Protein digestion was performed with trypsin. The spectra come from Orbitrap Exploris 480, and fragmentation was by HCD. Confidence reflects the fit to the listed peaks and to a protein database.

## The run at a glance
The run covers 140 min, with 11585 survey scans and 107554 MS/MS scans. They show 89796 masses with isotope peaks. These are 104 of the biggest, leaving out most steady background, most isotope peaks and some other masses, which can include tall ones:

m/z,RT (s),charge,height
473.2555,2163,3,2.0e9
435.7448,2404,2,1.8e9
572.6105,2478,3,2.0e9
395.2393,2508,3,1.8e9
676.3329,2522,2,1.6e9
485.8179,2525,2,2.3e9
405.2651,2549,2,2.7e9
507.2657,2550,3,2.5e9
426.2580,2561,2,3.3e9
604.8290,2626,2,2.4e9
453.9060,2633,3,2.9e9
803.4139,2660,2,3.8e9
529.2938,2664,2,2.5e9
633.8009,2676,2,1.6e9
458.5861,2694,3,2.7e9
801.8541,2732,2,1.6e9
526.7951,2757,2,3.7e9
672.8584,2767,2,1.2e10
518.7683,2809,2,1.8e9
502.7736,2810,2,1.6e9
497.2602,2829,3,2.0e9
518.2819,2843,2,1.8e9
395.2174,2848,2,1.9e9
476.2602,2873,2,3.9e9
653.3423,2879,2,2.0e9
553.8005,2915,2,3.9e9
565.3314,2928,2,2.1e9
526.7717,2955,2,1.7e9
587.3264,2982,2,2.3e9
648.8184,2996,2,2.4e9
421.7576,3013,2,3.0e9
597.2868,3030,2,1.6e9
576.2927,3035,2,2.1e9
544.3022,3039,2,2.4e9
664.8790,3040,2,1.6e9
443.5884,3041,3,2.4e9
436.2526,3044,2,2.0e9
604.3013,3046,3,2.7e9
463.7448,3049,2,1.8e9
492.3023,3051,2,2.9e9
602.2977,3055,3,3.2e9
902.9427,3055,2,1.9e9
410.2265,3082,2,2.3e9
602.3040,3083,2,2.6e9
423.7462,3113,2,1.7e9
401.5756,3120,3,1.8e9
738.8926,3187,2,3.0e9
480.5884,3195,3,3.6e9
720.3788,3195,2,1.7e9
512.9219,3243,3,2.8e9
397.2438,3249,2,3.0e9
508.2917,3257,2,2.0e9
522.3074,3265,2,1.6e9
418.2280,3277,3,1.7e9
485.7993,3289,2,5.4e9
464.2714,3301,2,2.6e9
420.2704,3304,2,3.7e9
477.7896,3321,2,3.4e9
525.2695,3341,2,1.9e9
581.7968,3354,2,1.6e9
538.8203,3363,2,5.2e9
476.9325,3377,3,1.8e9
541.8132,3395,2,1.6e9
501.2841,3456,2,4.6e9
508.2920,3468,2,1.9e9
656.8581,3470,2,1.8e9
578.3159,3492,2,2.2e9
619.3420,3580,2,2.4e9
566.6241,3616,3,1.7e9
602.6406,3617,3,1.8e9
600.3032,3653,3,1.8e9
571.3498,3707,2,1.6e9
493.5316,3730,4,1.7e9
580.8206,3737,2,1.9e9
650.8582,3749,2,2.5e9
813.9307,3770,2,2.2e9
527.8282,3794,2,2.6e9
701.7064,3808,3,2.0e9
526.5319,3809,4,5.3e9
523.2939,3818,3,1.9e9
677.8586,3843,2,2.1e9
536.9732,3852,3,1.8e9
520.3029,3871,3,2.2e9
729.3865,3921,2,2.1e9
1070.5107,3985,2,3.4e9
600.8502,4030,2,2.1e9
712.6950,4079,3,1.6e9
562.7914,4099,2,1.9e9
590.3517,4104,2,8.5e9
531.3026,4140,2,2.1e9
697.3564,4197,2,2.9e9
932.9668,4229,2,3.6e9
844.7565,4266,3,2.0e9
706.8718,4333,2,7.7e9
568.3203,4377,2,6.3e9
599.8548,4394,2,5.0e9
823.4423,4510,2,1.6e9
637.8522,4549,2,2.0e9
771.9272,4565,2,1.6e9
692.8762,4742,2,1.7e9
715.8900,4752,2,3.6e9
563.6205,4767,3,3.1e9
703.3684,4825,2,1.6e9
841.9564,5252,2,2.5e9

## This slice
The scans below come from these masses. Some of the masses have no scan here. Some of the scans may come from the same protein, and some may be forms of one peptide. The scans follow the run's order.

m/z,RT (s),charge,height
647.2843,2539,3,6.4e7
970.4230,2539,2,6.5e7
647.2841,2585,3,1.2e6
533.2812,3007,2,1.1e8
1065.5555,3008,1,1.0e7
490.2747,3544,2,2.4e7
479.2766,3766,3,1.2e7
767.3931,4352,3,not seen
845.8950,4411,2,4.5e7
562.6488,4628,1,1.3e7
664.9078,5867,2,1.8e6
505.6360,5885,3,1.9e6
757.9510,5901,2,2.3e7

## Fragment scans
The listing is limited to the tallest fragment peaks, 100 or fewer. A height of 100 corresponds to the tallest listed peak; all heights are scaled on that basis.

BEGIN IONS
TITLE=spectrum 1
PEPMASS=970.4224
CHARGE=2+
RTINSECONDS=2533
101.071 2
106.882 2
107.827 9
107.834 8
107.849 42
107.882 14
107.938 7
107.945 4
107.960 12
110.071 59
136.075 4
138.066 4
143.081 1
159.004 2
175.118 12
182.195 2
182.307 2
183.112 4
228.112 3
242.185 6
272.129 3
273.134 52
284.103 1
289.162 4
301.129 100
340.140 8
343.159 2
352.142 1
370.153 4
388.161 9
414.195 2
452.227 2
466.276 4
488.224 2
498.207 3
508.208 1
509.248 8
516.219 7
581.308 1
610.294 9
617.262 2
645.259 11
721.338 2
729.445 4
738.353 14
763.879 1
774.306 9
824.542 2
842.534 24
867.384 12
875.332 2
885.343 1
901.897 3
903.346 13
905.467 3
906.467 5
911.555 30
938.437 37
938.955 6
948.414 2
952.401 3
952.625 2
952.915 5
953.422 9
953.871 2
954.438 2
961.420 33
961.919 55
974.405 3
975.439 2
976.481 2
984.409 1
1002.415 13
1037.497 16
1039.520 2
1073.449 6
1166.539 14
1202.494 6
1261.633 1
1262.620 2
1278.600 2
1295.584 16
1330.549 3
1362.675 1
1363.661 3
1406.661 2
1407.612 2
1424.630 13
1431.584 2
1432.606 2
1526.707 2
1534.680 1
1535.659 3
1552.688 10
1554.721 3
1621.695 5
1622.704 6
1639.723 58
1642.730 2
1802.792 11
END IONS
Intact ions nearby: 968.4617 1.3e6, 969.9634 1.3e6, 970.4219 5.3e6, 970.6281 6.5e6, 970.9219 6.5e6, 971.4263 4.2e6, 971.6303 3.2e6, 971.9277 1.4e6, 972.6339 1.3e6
Marked peaks: y1 (175.118), y2 (289.162), y3 (452.227), y4 (509.248), y5 (610.294), y6 (738.353), y7 (867.384), y8 (938.437), y9 (1037.497), y10 (1166.539), y11 (1295.584), y12 (1424.630), y13 (1552.688), y14 (1639.723), y15 (1802.792), y15 2+ (901.897), b2 (301.129), b3 (388.161), b4 (516.219), b5 (645.259), b6 (774.306), b7 (903.346), b8 (1002.415), b9 (1073.449), b10 (1202.494), b11 (1330.549), b12 (1431.584), y12-NH3 (1407.612), y13-H2O (1534.680), y13-NH3 (1535.659), y14-H2O (1621.695), y14-NH3 (1622.704), b3-H2O (370.153), b4-H2O (498.207), b7-H2O (885.343), b8-H2O (984.409), a2 (273.134), a4 (488.224), a5 (617.262), precursor-H2O 2+ (961.420), precursor-NH3 2+ (961.919), immonium Q (101.071), immonium H (110.071), immonium Y (136.075)
Proposed peptides:
1. HYSQEEEVAEQTGYNR: secure, 99%

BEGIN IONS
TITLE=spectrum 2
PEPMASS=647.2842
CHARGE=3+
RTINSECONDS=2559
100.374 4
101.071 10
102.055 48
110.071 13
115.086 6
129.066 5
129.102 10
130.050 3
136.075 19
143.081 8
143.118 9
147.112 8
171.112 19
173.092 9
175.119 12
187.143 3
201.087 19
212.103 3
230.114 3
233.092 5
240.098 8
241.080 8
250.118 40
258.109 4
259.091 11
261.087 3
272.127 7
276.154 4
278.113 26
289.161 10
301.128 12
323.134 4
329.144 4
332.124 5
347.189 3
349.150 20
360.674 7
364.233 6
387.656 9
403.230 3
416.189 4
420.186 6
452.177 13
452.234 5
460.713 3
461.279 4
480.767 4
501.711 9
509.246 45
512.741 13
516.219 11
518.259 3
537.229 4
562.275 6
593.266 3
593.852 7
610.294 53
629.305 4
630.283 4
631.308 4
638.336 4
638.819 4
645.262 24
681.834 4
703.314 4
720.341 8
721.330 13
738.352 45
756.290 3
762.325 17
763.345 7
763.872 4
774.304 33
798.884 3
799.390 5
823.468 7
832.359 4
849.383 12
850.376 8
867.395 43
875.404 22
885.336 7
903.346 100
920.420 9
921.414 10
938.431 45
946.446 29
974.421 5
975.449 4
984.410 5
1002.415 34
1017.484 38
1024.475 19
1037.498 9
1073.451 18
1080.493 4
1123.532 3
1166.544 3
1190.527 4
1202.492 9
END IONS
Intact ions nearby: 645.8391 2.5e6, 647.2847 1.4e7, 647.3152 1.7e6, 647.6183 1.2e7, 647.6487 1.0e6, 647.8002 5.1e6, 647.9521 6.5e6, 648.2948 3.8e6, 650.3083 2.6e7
Same neutral mass as scan 1, at another charge and at about the same time. Shared peaks include scan 1's y2, y4, y5, y6, y7, y8, y9 and y10.
Marked peaks: y1 (175.119), y2 (289.161), y4 (509.246), y5 (610.294), y6 (738.352), y7 (867.395), y8 (938.431), y9 (1037.498), y10 (1166.544), b2 (301.128), b4 (516.219), b5 (645.262), b5 2+ (323.134), b6 (774.304), b6 2+ (387.656), b7 (903.346), b7 2+ (452.177), b8 (1002.415), b8 2+ (501.711), b9 (1073.451), b9 2+ (537.229), b10 (1202.492), y5-NH3 (593.266), y6-H2O (720.341), y6-NH3 (721.330), y6-H2O 2+ (360.674), y7-H2O (849.383), y8-H2O (920.420), y8-H2O 2+ (460.713), b6-H2O (756.290), b7-H2O (885.336), b8-H2O (984.410), a8 (974.421), int VA-CO (143.118), int VA (171.112), int AE-CO (173.092), int AE (201.087), int QT-H2O (212.103), int QT (230.114), int QE-H2O (240.098), int EE-H2O (241.080), int QE (258.109), int EE (259.091), int AEQ (329.144), immonium Q (101.071), immonium E (102.055), immonium H (110.071), immonium Y (136.075)
Proposed peptides:
1. HYSQEEEVAEQTGYNR: secure, 99%
Likely also present: NYAALDEDQQK [z=2] - y1 (147.112), b2 (278.113), b3 (349.150), y3 (403.230), b4 (420.186), y4 (518.259), y6 (762.325), y7 (875.404), y8 (946.446), y9 (1017.484)

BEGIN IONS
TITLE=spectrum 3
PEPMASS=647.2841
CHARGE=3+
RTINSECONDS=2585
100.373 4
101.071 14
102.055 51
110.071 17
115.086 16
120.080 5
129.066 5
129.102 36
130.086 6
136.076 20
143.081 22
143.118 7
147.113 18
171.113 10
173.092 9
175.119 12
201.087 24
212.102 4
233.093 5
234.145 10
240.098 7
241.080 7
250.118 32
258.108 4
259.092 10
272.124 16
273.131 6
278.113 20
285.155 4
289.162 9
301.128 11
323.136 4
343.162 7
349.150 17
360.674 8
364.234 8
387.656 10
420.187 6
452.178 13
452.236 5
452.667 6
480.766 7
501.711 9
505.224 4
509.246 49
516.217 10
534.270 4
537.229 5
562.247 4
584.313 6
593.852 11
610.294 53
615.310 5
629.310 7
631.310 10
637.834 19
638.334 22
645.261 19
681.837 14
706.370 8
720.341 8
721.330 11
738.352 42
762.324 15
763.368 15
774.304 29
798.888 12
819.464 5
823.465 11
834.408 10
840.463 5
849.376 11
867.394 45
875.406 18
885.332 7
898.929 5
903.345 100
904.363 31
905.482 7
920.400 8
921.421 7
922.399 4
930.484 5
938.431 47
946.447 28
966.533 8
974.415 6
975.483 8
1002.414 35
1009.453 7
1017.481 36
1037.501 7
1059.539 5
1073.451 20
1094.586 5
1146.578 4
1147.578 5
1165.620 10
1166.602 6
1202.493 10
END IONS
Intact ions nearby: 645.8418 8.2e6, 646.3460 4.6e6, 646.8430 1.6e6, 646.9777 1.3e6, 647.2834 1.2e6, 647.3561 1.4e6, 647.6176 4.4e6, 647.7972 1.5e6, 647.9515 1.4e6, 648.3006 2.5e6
Same neutral mass as scan 1, at another charge. The peaks in common include that scan's y1, y2, y4, y5, y6, y7, y8 and y9.
Marked peaks: y1 (175.119), y2 (289.162), y4 (509.246), y5 (610.294), y6 (738.352), y7 (867.394), y8 (938.431), y9 (1037.501), b2 (301.128), b4 (516.217), b5 (645.261), b5 2+ (323.136), b6 (774.304), b6 2+ (387.656), b7 (903.345), b7 2+ (452.178), b8 (1002.414), b8 2+ (501.711), b9 (1073.451), b9 2+ (537.229), b10 (1202.493), y6-H2O (720.341), y6-NH3 (721.330), y6-H2O 2+ (360.674), y7-H2O (849.376), b7-H2O (885.332), a2 (273.131), a8 (974.415), int VA-CO (143.118), int VA (171.113), int AE-CO (173.092), int AE (201.087), int QE-H2O (240.098), int EE-H2O (241.080), int YN-CO (250.118), int QE (258.108), int EE (259.092), int YN (278.113), immonium Q (101.071), immonium E (102.055), immonium H (110.071), immonium Y (136.076)
Proposed peptides:
1. HYSQEEEVAEQTGYNR: secure, 99%

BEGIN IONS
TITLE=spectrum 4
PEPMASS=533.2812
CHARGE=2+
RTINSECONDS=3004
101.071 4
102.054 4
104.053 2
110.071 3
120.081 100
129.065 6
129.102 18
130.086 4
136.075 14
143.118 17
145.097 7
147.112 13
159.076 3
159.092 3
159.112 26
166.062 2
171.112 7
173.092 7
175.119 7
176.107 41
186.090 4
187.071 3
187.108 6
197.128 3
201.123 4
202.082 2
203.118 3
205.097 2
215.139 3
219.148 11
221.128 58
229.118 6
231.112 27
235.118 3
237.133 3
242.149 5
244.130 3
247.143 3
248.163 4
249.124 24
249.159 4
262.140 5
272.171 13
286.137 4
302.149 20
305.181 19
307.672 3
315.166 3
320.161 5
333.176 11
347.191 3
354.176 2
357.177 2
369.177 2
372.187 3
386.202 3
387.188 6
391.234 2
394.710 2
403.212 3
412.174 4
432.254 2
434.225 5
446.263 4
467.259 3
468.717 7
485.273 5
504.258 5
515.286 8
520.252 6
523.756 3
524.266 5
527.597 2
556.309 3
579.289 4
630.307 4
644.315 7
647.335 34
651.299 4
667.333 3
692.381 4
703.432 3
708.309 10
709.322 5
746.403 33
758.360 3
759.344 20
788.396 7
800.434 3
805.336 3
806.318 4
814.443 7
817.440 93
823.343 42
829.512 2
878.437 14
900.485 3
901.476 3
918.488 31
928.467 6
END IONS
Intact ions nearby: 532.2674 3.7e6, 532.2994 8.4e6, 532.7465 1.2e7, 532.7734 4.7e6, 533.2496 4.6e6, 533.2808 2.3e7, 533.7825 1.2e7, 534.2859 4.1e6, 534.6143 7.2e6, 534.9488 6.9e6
Marked peaks: y1 (147.112), y2 (262.140), y3 (333.176), y4 (446.263), y6 (647.335), y7 (746.403), y8 (817.440), y9 (918.488), b2 (249.124), b3 (320.161), y1-H2O (129.102), y1-NH3 (130.086), y2-H2O (244.130), y3-H2O (315.166), y5-H2O (515.286), y6-NH3 (630.307), y9-H2O (900.485), b2-H2O (231.112), b3-H2O (302.149), a2 (221.128), int AV-CO (143.118), int TA-CO (145.097), int AD-CO (159.076), int AV (171.112), int TA (173.092), int AD (187.071), int SL (201.123), int NS (202.082), int AVNS (372.187), int TAVN (386.202), int SLAD (387.188), immonium F (120.081)
Proposed peptides:
1. FTAVNSLADK: secure, 99%

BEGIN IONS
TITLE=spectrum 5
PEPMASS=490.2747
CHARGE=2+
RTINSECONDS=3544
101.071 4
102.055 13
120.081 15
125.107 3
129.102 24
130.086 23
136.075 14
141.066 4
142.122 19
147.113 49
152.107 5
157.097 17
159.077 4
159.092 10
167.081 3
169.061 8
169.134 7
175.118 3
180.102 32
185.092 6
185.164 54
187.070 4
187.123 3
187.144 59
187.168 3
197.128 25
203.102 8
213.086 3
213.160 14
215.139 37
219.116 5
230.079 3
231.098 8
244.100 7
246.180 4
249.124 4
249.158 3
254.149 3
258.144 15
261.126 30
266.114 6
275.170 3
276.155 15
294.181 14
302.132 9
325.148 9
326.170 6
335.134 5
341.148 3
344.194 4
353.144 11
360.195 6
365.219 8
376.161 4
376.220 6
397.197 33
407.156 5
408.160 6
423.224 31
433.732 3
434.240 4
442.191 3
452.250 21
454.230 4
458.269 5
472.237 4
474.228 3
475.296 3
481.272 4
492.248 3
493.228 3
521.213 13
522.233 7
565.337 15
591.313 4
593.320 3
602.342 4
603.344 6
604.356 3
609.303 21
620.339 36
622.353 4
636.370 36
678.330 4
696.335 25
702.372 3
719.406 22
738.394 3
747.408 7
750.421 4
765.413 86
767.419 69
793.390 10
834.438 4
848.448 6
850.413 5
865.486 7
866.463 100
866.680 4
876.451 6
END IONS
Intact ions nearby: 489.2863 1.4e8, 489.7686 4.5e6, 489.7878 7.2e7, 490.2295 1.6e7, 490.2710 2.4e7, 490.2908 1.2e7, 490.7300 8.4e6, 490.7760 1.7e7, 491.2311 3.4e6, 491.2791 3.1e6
Marked peaks: y1 (147.113), y2 (294.181), y3 (365.219), y4 (452.250), y5 (565.337), y6 (636.370), y7 (765.413), y8 (866.463), y8 2+ (433.732), b2 (215.139), y1-H2O (129.102), y1-NH3 (130.086), y4-H2O (434.240), y7-H2O (747.408), y8-H2O (848.448), b2-H2O (197.128), b3-H2O (326.170), a2 (187.144), precursor-H2O 2+ (481.272), int TEA (302.132), immonium E (102.055), immonium F (120.081)
Proposed peptides:
1. ITEALSAFK: secure, 99%

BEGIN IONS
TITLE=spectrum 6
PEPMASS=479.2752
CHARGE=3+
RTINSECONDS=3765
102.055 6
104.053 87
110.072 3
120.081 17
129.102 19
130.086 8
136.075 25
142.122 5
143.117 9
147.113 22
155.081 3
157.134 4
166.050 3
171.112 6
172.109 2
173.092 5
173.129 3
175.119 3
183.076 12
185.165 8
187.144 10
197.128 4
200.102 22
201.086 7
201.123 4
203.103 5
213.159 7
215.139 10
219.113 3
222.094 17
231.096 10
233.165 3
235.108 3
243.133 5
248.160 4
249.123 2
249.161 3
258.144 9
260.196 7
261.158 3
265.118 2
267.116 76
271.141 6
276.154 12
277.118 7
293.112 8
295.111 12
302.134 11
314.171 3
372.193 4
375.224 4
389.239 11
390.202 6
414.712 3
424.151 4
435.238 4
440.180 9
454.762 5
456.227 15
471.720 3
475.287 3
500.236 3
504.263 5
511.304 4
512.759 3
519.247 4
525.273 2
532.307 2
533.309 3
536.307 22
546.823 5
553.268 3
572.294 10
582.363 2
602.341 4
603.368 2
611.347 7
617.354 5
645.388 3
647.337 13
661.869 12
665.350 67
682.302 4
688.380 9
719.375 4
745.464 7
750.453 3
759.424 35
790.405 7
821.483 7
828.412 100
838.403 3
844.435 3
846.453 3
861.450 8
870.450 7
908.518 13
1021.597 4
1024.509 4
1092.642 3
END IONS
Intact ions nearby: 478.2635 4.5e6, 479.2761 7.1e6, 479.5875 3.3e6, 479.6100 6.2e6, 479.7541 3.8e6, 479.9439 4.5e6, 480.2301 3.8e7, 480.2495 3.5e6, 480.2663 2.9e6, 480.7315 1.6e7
Against scan 5, this peptide measures about 456.27 Da heavier. Recurring here: scan 5's b2 and y1. Moved by the same mass: scan 5's y2 to 750.453 (y6 here), y3 to 821.483 (y7 here), y4 to 908.518 (y8 here), y5 to 1021.597 (y9 here), y6 to 1092.642 (y10 here).
Marked peaks: y1 (147.113), y2 (248.160), y4 (475.287), y6 (750.453), y7 (821.483), y8 (908.518), y8 2+ (454.762), y9 (1021.597), y9 2+ (511.304), y10 (1092.642), y10 2+ (546.823), y11 2+ (611.347), y12 2+ (661.869), b2 (215.139), y1-H2O (129.102), y1-NH3 (130.086), y11-H2O 2+ (602.341), b2-H2O (197.128), a2 (187.144), immonium E (102.055), immonium F (120.081)
Proposed peptides:
1. ITEALSAFKNITK: probable, 90%
Likely also present: MYEFLEK [z=2] - y2 (276.154), b2 (295.111), y3 (389.239), b3 (424.151), y4 (536.307), y5 (665.350), y6 (828.412)

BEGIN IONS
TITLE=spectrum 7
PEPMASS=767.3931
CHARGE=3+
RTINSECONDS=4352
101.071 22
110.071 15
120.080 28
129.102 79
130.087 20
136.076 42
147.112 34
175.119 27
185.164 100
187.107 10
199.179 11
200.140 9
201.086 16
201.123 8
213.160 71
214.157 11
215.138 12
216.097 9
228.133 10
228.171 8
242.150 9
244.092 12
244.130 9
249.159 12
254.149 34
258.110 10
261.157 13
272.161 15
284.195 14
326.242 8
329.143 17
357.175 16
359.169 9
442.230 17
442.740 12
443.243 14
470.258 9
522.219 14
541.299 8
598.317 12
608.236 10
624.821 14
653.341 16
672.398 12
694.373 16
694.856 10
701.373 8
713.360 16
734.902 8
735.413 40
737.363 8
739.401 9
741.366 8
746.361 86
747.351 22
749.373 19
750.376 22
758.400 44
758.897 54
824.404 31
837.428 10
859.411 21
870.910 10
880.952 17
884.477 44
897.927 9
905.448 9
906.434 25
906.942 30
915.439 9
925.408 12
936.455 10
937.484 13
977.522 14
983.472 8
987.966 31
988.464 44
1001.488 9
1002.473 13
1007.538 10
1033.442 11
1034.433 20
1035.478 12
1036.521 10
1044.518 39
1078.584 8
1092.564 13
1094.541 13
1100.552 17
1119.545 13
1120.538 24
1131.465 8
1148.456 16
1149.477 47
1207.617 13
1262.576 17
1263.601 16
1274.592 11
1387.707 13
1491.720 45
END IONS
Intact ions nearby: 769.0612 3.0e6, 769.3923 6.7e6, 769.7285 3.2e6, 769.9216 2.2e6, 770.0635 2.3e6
Marked peaks: y1 (147.112), y8 (905.448), y13 2+ (749.373), y15 2+ (870.910), y16 2+ (906.434), y17 2+ (987.966), y18 2+ (1044.518), b2 (213.160), b3 (326.242), b10 (1120.538), y1-H2O (129.102), y1-NH3 (130.087), y2-H2O (200.140), y2-NH3 (201.123), y16-NH3 2+ (897.927), a2 (185.164), immonium F (120.080), immonium Y (136.076), y16 2+ iso1 (906.942), y17 2+ iso1 (988.464)
Proposed peptides:
1. VIIYANETTDFKTDDLDKAK: probable, 90%

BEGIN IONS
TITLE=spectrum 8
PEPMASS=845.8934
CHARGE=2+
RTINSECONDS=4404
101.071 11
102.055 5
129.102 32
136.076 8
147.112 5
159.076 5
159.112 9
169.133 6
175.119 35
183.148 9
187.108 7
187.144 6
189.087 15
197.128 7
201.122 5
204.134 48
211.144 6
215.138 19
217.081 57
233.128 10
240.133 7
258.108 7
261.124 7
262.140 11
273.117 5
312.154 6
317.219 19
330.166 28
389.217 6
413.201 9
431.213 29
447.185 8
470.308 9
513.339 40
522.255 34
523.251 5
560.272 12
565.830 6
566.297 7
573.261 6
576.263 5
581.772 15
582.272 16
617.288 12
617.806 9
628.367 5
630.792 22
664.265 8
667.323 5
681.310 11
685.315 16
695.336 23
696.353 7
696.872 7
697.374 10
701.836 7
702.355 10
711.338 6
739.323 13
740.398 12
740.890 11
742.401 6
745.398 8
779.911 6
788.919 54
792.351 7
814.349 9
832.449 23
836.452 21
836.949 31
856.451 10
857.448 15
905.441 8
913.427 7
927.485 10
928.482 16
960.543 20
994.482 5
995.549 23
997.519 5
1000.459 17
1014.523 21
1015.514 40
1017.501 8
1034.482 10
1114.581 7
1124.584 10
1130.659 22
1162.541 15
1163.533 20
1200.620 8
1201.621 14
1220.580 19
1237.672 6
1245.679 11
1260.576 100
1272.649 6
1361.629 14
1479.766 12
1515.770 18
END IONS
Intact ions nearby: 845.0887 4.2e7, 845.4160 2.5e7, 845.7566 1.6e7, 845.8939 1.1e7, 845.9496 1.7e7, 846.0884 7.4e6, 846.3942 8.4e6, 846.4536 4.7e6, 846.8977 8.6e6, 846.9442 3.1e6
Marked peaks: y2 (262.140), y4 (522.255), y5 (685.315), y7 (913.427), y8 (1000.459), y9 (1163.533), y9 2+ (582.272), y10 (1260.576), y10 2+ (630.792), y11 (1361.629), y11 2+ (681.310), b2 (217.081), b3 (330.166), b4 (431.213), y9-H2O 2+ (573.261), b3-H2O (312.154), b4-H2O (413.201), a2 (189.087), int PYK (389.217), int PYSVE (576.263), immonium E (102.055), immonium Y (136.076)
Proposed peptides:
1. SELTPYSVEYPYKD: secure, 99%
Likely also present: VGDNYDKIEQVASVSANNDPVIGK [z=3] - y1 (147.112), y2 (204.134), y3 (317.219), y5 (513.339), y6 (628.367), b7 (792.351), y8 (856.451), b8 (905.441), y9 (927.485), y10 (1014.523), b9 (1034.482), b10 (1162.541), y12 (1200.620)

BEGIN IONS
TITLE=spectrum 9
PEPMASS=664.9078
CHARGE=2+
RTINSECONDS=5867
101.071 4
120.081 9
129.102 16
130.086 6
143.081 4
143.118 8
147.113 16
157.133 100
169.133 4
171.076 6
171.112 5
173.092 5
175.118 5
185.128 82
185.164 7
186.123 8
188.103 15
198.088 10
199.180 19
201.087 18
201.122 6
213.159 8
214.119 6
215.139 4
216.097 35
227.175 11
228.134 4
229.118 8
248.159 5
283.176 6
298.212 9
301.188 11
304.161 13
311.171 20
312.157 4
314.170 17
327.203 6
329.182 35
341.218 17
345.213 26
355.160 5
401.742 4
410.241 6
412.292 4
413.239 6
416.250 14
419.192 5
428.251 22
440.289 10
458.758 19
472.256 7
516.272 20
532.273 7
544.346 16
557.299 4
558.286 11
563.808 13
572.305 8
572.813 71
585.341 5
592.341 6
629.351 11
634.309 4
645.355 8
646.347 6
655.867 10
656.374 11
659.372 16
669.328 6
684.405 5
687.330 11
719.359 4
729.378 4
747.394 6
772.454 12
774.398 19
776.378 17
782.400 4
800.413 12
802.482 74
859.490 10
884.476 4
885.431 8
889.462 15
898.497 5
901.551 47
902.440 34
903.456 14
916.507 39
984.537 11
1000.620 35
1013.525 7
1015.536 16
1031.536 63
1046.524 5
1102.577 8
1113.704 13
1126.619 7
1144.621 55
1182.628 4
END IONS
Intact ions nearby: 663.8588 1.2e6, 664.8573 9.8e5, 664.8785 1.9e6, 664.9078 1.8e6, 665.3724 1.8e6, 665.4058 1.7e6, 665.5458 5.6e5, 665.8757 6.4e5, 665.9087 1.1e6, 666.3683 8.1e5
Marked peaks: y1 (147.113), y5 (592.341), y7 (802.482), y7 2+ (401.742), y8 (901.551), y9 (1000.620), y10 (1113.704), b2 (216.097), b3 (329.182), b4 (428.251), y1-H2O (129.102), y1-NH3 (130.086), y2-NH3 (201.122), b2-H2O (198.088), b3-H2O (311.171), b3-NH3 (312.157), b4-H2O (410.241), a2 (188.103), a3 (301.188), int PINF (472.256), int PINFL (585.341), int PINFLA (656.374), immonium F (120.081)
Proposed peptides:
1. NTLVVPINFLAK: probable, 90%

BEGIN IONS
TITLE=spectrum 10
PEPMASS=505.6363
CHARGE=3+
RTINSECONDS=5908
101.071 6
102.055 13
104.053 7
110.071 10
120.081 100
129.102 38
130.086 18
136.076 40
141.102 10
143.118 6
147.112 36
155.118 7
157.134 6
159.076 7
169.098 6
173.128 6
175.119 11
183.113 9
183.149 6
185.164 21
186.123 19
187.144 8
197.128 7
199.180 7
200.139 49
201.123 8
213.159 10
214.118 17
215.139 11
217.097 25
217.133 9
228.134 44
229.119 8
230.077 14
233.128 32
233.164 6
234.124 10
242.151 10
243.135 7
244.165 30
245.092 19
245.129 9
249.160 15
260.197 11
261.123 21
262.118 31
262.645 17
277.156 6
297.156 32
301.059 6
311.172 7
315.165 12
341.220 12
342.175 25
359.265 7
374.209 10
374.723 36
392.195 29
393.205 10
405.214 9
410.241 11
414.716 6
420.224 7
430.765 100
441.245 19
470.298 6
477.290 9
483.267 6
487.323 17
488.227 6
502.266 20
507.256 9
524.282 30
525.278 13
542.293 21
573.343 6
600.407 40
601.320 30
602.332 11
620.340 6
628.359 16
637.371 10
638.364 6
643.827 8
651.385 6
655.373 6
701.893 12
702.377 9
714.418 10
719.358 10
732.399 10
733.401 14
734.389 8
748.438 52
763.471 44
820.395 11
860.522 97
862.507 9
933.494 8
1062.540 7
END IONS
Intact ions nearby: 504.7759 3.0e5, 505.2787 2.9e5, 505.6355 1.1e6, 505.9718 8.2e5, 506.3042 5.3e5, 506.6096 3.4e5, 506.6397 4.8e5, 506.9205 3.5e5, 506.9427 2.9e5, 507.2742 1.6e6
Marked peaks: y1 (147.112), y2 (260.197), y3 (359.265), y4 (487.323), y4 2+ (244.165), y5 (600.407), y6 (763.471), y7 (860.522), y7 2+ (430.765), b2 (228.134), b3 (342.175), b4 (441.245), b5 (542.293), b6 (655.373), y1-H2O (129.102), y1-NH3 (130.086), y4-NH3 (470.298), b5-H2O (524.282), b6-H2O (637.371), a2 (200.139), int NVT-H2O (297.156), int NVT (315.165), int IQV (341.220), int IPY (374.209), int YIQ (405.214), int PYIQ (502.266), int PYIQVI (714.418), immonium Q (101.071), immonium Y (136.076)
Proposed peptides:
1. NINVTIPYIQVIK: secure, 99%

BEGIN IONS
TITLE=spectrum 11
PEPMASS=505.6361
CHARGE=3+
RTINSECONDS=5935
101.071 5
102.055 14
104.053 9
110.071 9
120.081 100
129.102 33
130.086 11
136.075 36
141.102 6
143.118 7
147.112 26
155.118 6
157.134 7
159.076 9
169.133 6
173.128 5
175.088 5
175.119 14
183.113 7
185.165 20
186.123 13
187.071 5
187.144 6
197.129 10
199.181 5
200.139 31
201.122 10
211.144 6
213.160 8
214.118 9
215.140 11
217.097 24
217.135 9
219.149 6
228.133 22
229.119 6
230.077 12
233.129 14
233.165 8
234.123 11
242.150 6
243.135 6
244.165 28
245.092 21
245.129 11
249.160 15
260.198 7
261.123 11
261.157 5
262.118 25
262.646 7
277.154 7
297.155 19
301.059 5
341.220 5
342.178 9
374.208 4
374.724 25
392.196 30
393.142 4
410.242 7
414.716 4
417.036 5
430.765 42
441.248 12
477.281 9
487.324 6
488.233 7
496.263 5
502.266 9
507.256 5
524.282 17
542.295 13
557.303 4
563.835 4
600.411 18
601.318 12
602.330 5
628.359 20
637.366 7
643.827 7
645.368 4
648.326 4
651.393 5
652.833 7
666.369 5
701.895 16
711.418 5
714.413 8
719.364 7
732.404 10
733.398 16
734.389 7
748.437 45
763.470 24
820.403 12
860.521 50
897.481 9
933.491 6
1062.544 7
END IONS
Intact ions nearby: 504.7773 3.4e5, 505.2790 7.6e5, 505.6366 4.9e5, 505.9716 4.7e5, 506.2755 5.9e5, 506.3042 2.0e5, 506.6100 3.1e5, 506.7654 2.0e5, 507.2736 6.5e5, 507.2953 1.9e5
The same precursor as scan 10 and at about the same time. The peaks in common include scan 10's y1, y2, y4, y4 2+, y5, y6, y7 and y7 2+.
Marked peaks: y1 (147.112), y2 (260.198), y4 (487.324), y4 2+ (244.165), y5 (600.411), y6 (763.470), y7 (860.521), y7 2+ (430.765), b2 (228.133), b3 (342.178), b4 (441.248), b5 (542.295), y1-H2O (129.102), y1-NH3 (130.086), b5-H2O (524.282), b6-H2O (637.366), b8-H2O (897.481), a2 (200.139), int IQV (341.220), int IPY (374.208), int PYIQ (502.266), int PYIQVI (714.413), immonium Q (101.071), immonium Y (136.075)
Proposed peptides:
1. NINVTIPYIQVIK: secure, 99%

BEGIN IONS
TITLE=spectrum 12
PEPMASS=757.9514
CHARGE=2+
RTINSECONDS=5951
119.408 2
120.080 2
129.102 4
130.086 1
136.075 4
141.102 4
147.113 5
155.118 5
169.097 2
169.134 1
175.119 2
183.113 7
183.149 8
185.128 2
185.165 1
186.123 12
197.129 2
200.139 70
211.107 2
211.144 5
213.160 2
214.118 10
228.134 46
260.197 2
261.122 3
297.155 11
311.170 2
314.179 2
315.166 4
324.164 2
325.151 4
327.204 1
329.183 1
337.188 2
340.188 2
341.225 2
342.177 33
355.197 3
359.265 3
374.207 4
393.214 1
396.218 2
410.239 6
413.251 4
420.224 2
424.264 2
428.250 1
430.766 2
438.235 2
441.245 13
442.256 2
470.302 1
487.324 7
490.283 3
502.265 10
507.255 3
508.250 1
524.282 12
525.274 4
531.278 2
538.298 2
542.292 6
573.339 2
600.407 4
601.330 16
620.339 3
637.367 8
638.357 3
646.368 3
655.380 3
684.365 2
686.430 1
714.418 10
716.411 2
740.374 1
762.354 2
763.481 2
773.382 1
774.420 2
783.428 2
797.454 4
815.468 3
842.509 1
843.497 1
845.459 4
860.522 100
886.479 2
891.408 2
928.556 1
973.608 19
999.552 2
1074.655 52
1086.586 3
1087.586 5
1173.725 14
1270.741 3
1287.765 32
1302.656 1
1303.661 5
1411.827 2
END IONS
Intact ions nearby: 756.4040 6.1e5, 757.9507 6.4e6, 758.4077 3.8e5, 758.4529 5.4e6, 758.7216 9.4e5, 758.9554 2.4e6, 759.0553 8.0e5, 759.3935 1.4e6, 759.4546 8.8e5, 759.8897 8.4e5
The same neutral mass as scan 10, in a different charge state. Recurring here: that scan's b6, y1, y2, y3, y4, y5, y7 and y7 2+.
Marked peaks: y1 (147.113), y2 (260.197), y3 (359.265), y4 (487.324), y5 (600.407), y7 (860.522), y7 2+ (430.766), y8 (973.608), y9 (1074.655), y10 (1173.725), y11 (1287.765), b2 (228.134), b3 (342.177), b4 (441.245), b5 (542.292), b6 (655.380), y1-H2O (129.102), y1-NH3 (130.086), y7-NH3 (843.497), y11-NH3 (1270.741), b2-NH3 (211.107), b3-H2O (324.164), b3-NH3 (325.151), b5-H2O (524.282), b6-H2O (637.367), b6-NH3 (638.357), a2 (200.139), a3 (314.179), a4 (413.251), int IP-CO (183.149), int VI-CO (185.165), int NV-CO (186.123), int IP (211.144), int VI (213.160), int NV (214.118), int PY (261.122), int NVT-H2O (297.155), int NVT (315.166), int INV (327.204), int IPY (374.207), int INVT (428.250), int PYIQ (502.265), int PYIQV (601.330), int PYIQVI (714.418), immonium Y (136.075)
Proposed peptides:
1. NINVTIPYIQVIK: secure, 99%

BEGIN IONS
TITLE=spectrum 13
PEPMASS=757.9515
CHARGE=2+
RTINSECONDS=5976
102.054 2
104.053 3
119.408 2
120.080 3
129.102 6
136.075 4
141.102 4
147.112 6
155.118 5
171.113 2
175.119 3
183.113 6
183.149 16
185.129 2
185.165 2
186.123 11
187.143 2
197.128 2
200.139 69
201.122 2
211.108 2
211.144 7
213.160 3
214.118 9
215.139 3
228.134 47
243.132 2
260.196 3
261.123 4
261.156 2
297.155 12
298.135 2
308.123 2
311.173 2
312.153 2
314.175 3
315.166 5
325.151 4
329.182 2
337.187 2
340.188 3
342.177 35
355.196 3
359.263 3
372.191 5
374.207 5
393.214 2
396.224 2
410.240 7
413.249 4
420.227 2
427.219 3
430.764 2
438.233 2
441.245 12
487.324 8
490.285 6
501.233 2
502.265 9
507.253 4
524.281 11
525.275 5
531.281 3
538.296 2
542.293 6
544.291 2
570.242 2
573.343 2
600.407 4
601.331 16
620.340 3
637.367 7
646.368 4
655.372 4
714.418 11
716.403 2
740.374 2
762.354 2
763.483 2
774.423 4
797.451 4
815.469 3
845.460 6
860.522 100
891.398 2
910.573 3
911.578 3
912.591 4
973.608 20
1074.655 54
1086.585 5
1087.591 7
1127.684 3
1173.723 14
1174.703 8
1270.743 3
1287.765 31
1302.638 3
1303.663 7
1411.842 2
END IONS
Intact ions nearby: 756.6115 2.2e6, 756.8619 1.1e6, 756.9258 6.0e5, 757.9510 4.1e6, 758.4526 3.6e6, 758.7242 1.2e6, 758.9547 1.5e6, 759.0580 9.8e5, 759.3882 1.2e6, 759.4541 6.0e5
Same precursor as scan 12 and at about the same time. Recurring here: scan 12's y4, y5, y7, y7 2+, y8, y9, y10 and y11.
Marked peaks: y1 (147.112), y2 (260.196), y3 (359.263), y4 (487.324), y5 (600.407), y7 (860.522), y7 2+ (430.764), y8 (973.608), y9 (1074.655), y10 (1173.723), y11 (1287.765), b2 (228.134), b3 (342.177), b4 (441.245), b5 (542.293), b6 (655.372), y1-H2O (129.102), y11-NH3 (1270.743), b2-NH3 (211.108), b3-NH3 (325.151), b5-H2O (524.281), b6-H2O (637.367), a2 (200.139), a4 (413.249), int VT-H2O (183.113), int IP-CO (183.149), int VI-CO (185.165), int NV-CO (186.123), int TI-CO (187.143), int TI-H2O (197.128), int VT (201.122), int IP (211.144), int VI (213.160), int NV (214.118), int TI (215.139), int PY (261.123), int NVT-H2O (297.155), int NVT (315.166), int IPY (374.207), int PYIQ (502.265), int PYIQV (601.331), int PYIQVI (714.418), immonium Y (136.075)
Proposed peptides:
1. NINVTIPYIQVIK: secure, 99%

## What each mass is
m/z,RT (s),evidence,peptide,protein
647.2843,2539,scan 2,HYSQEEEVAEQTGYNR,NigD-like protein (A0A412P0U7)
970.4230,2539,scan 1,HYSQEEEVAEQTGYNR,NigD-like protein (A0A412P0U7)
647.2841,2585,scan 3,HYSQEEEVAEQTGYNR,NigD-like protein (A0A412P0U7)
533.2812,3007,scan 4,FTAVNSLADK,NigD-like protein (A0A412P0U7)
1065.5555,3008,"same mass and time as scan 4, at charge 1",FTAVNSLADK,NigD-like protein (A0A412P0U7)
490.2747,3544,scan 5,ITEALSAFK,NigD-like protein (A0A412P0U7)
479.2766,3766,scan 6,ITEALSAFKNITK,NigD-like protein (A0A412P0U7)
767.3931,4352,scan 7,VIIYANETTDFKTDDLDKAK,NigD-like protein (A0A412P0U7)
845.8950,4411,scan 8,SELTPYSVEYPYKD,NigD-like protein (A0A412P0U7)
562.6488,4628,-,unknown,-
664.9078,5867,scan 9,NTLVVPINFLAK,NigD-like protein (A0A412P0U7)
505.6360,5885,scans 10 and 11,NINVTIPYIQVIK,NigD-like protein (A0A412P0U7)
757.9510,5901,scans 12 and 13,NINVTIPYIQVIK,NigD-like protein (A0A412P0U7)

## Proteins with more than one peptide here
- Scans 1, 2, 3, 4, 5, 6, 7, 8, 9, 10, 11, 12 and 13: 8 peptides of NigD-like protein (DWX27_19545, A0A412P0U7, Bacteroides intestinalis). These scans cover residues 78-87, 114-126, 166-177, 207-222, 226-238 and 244-277 of its 277 residues.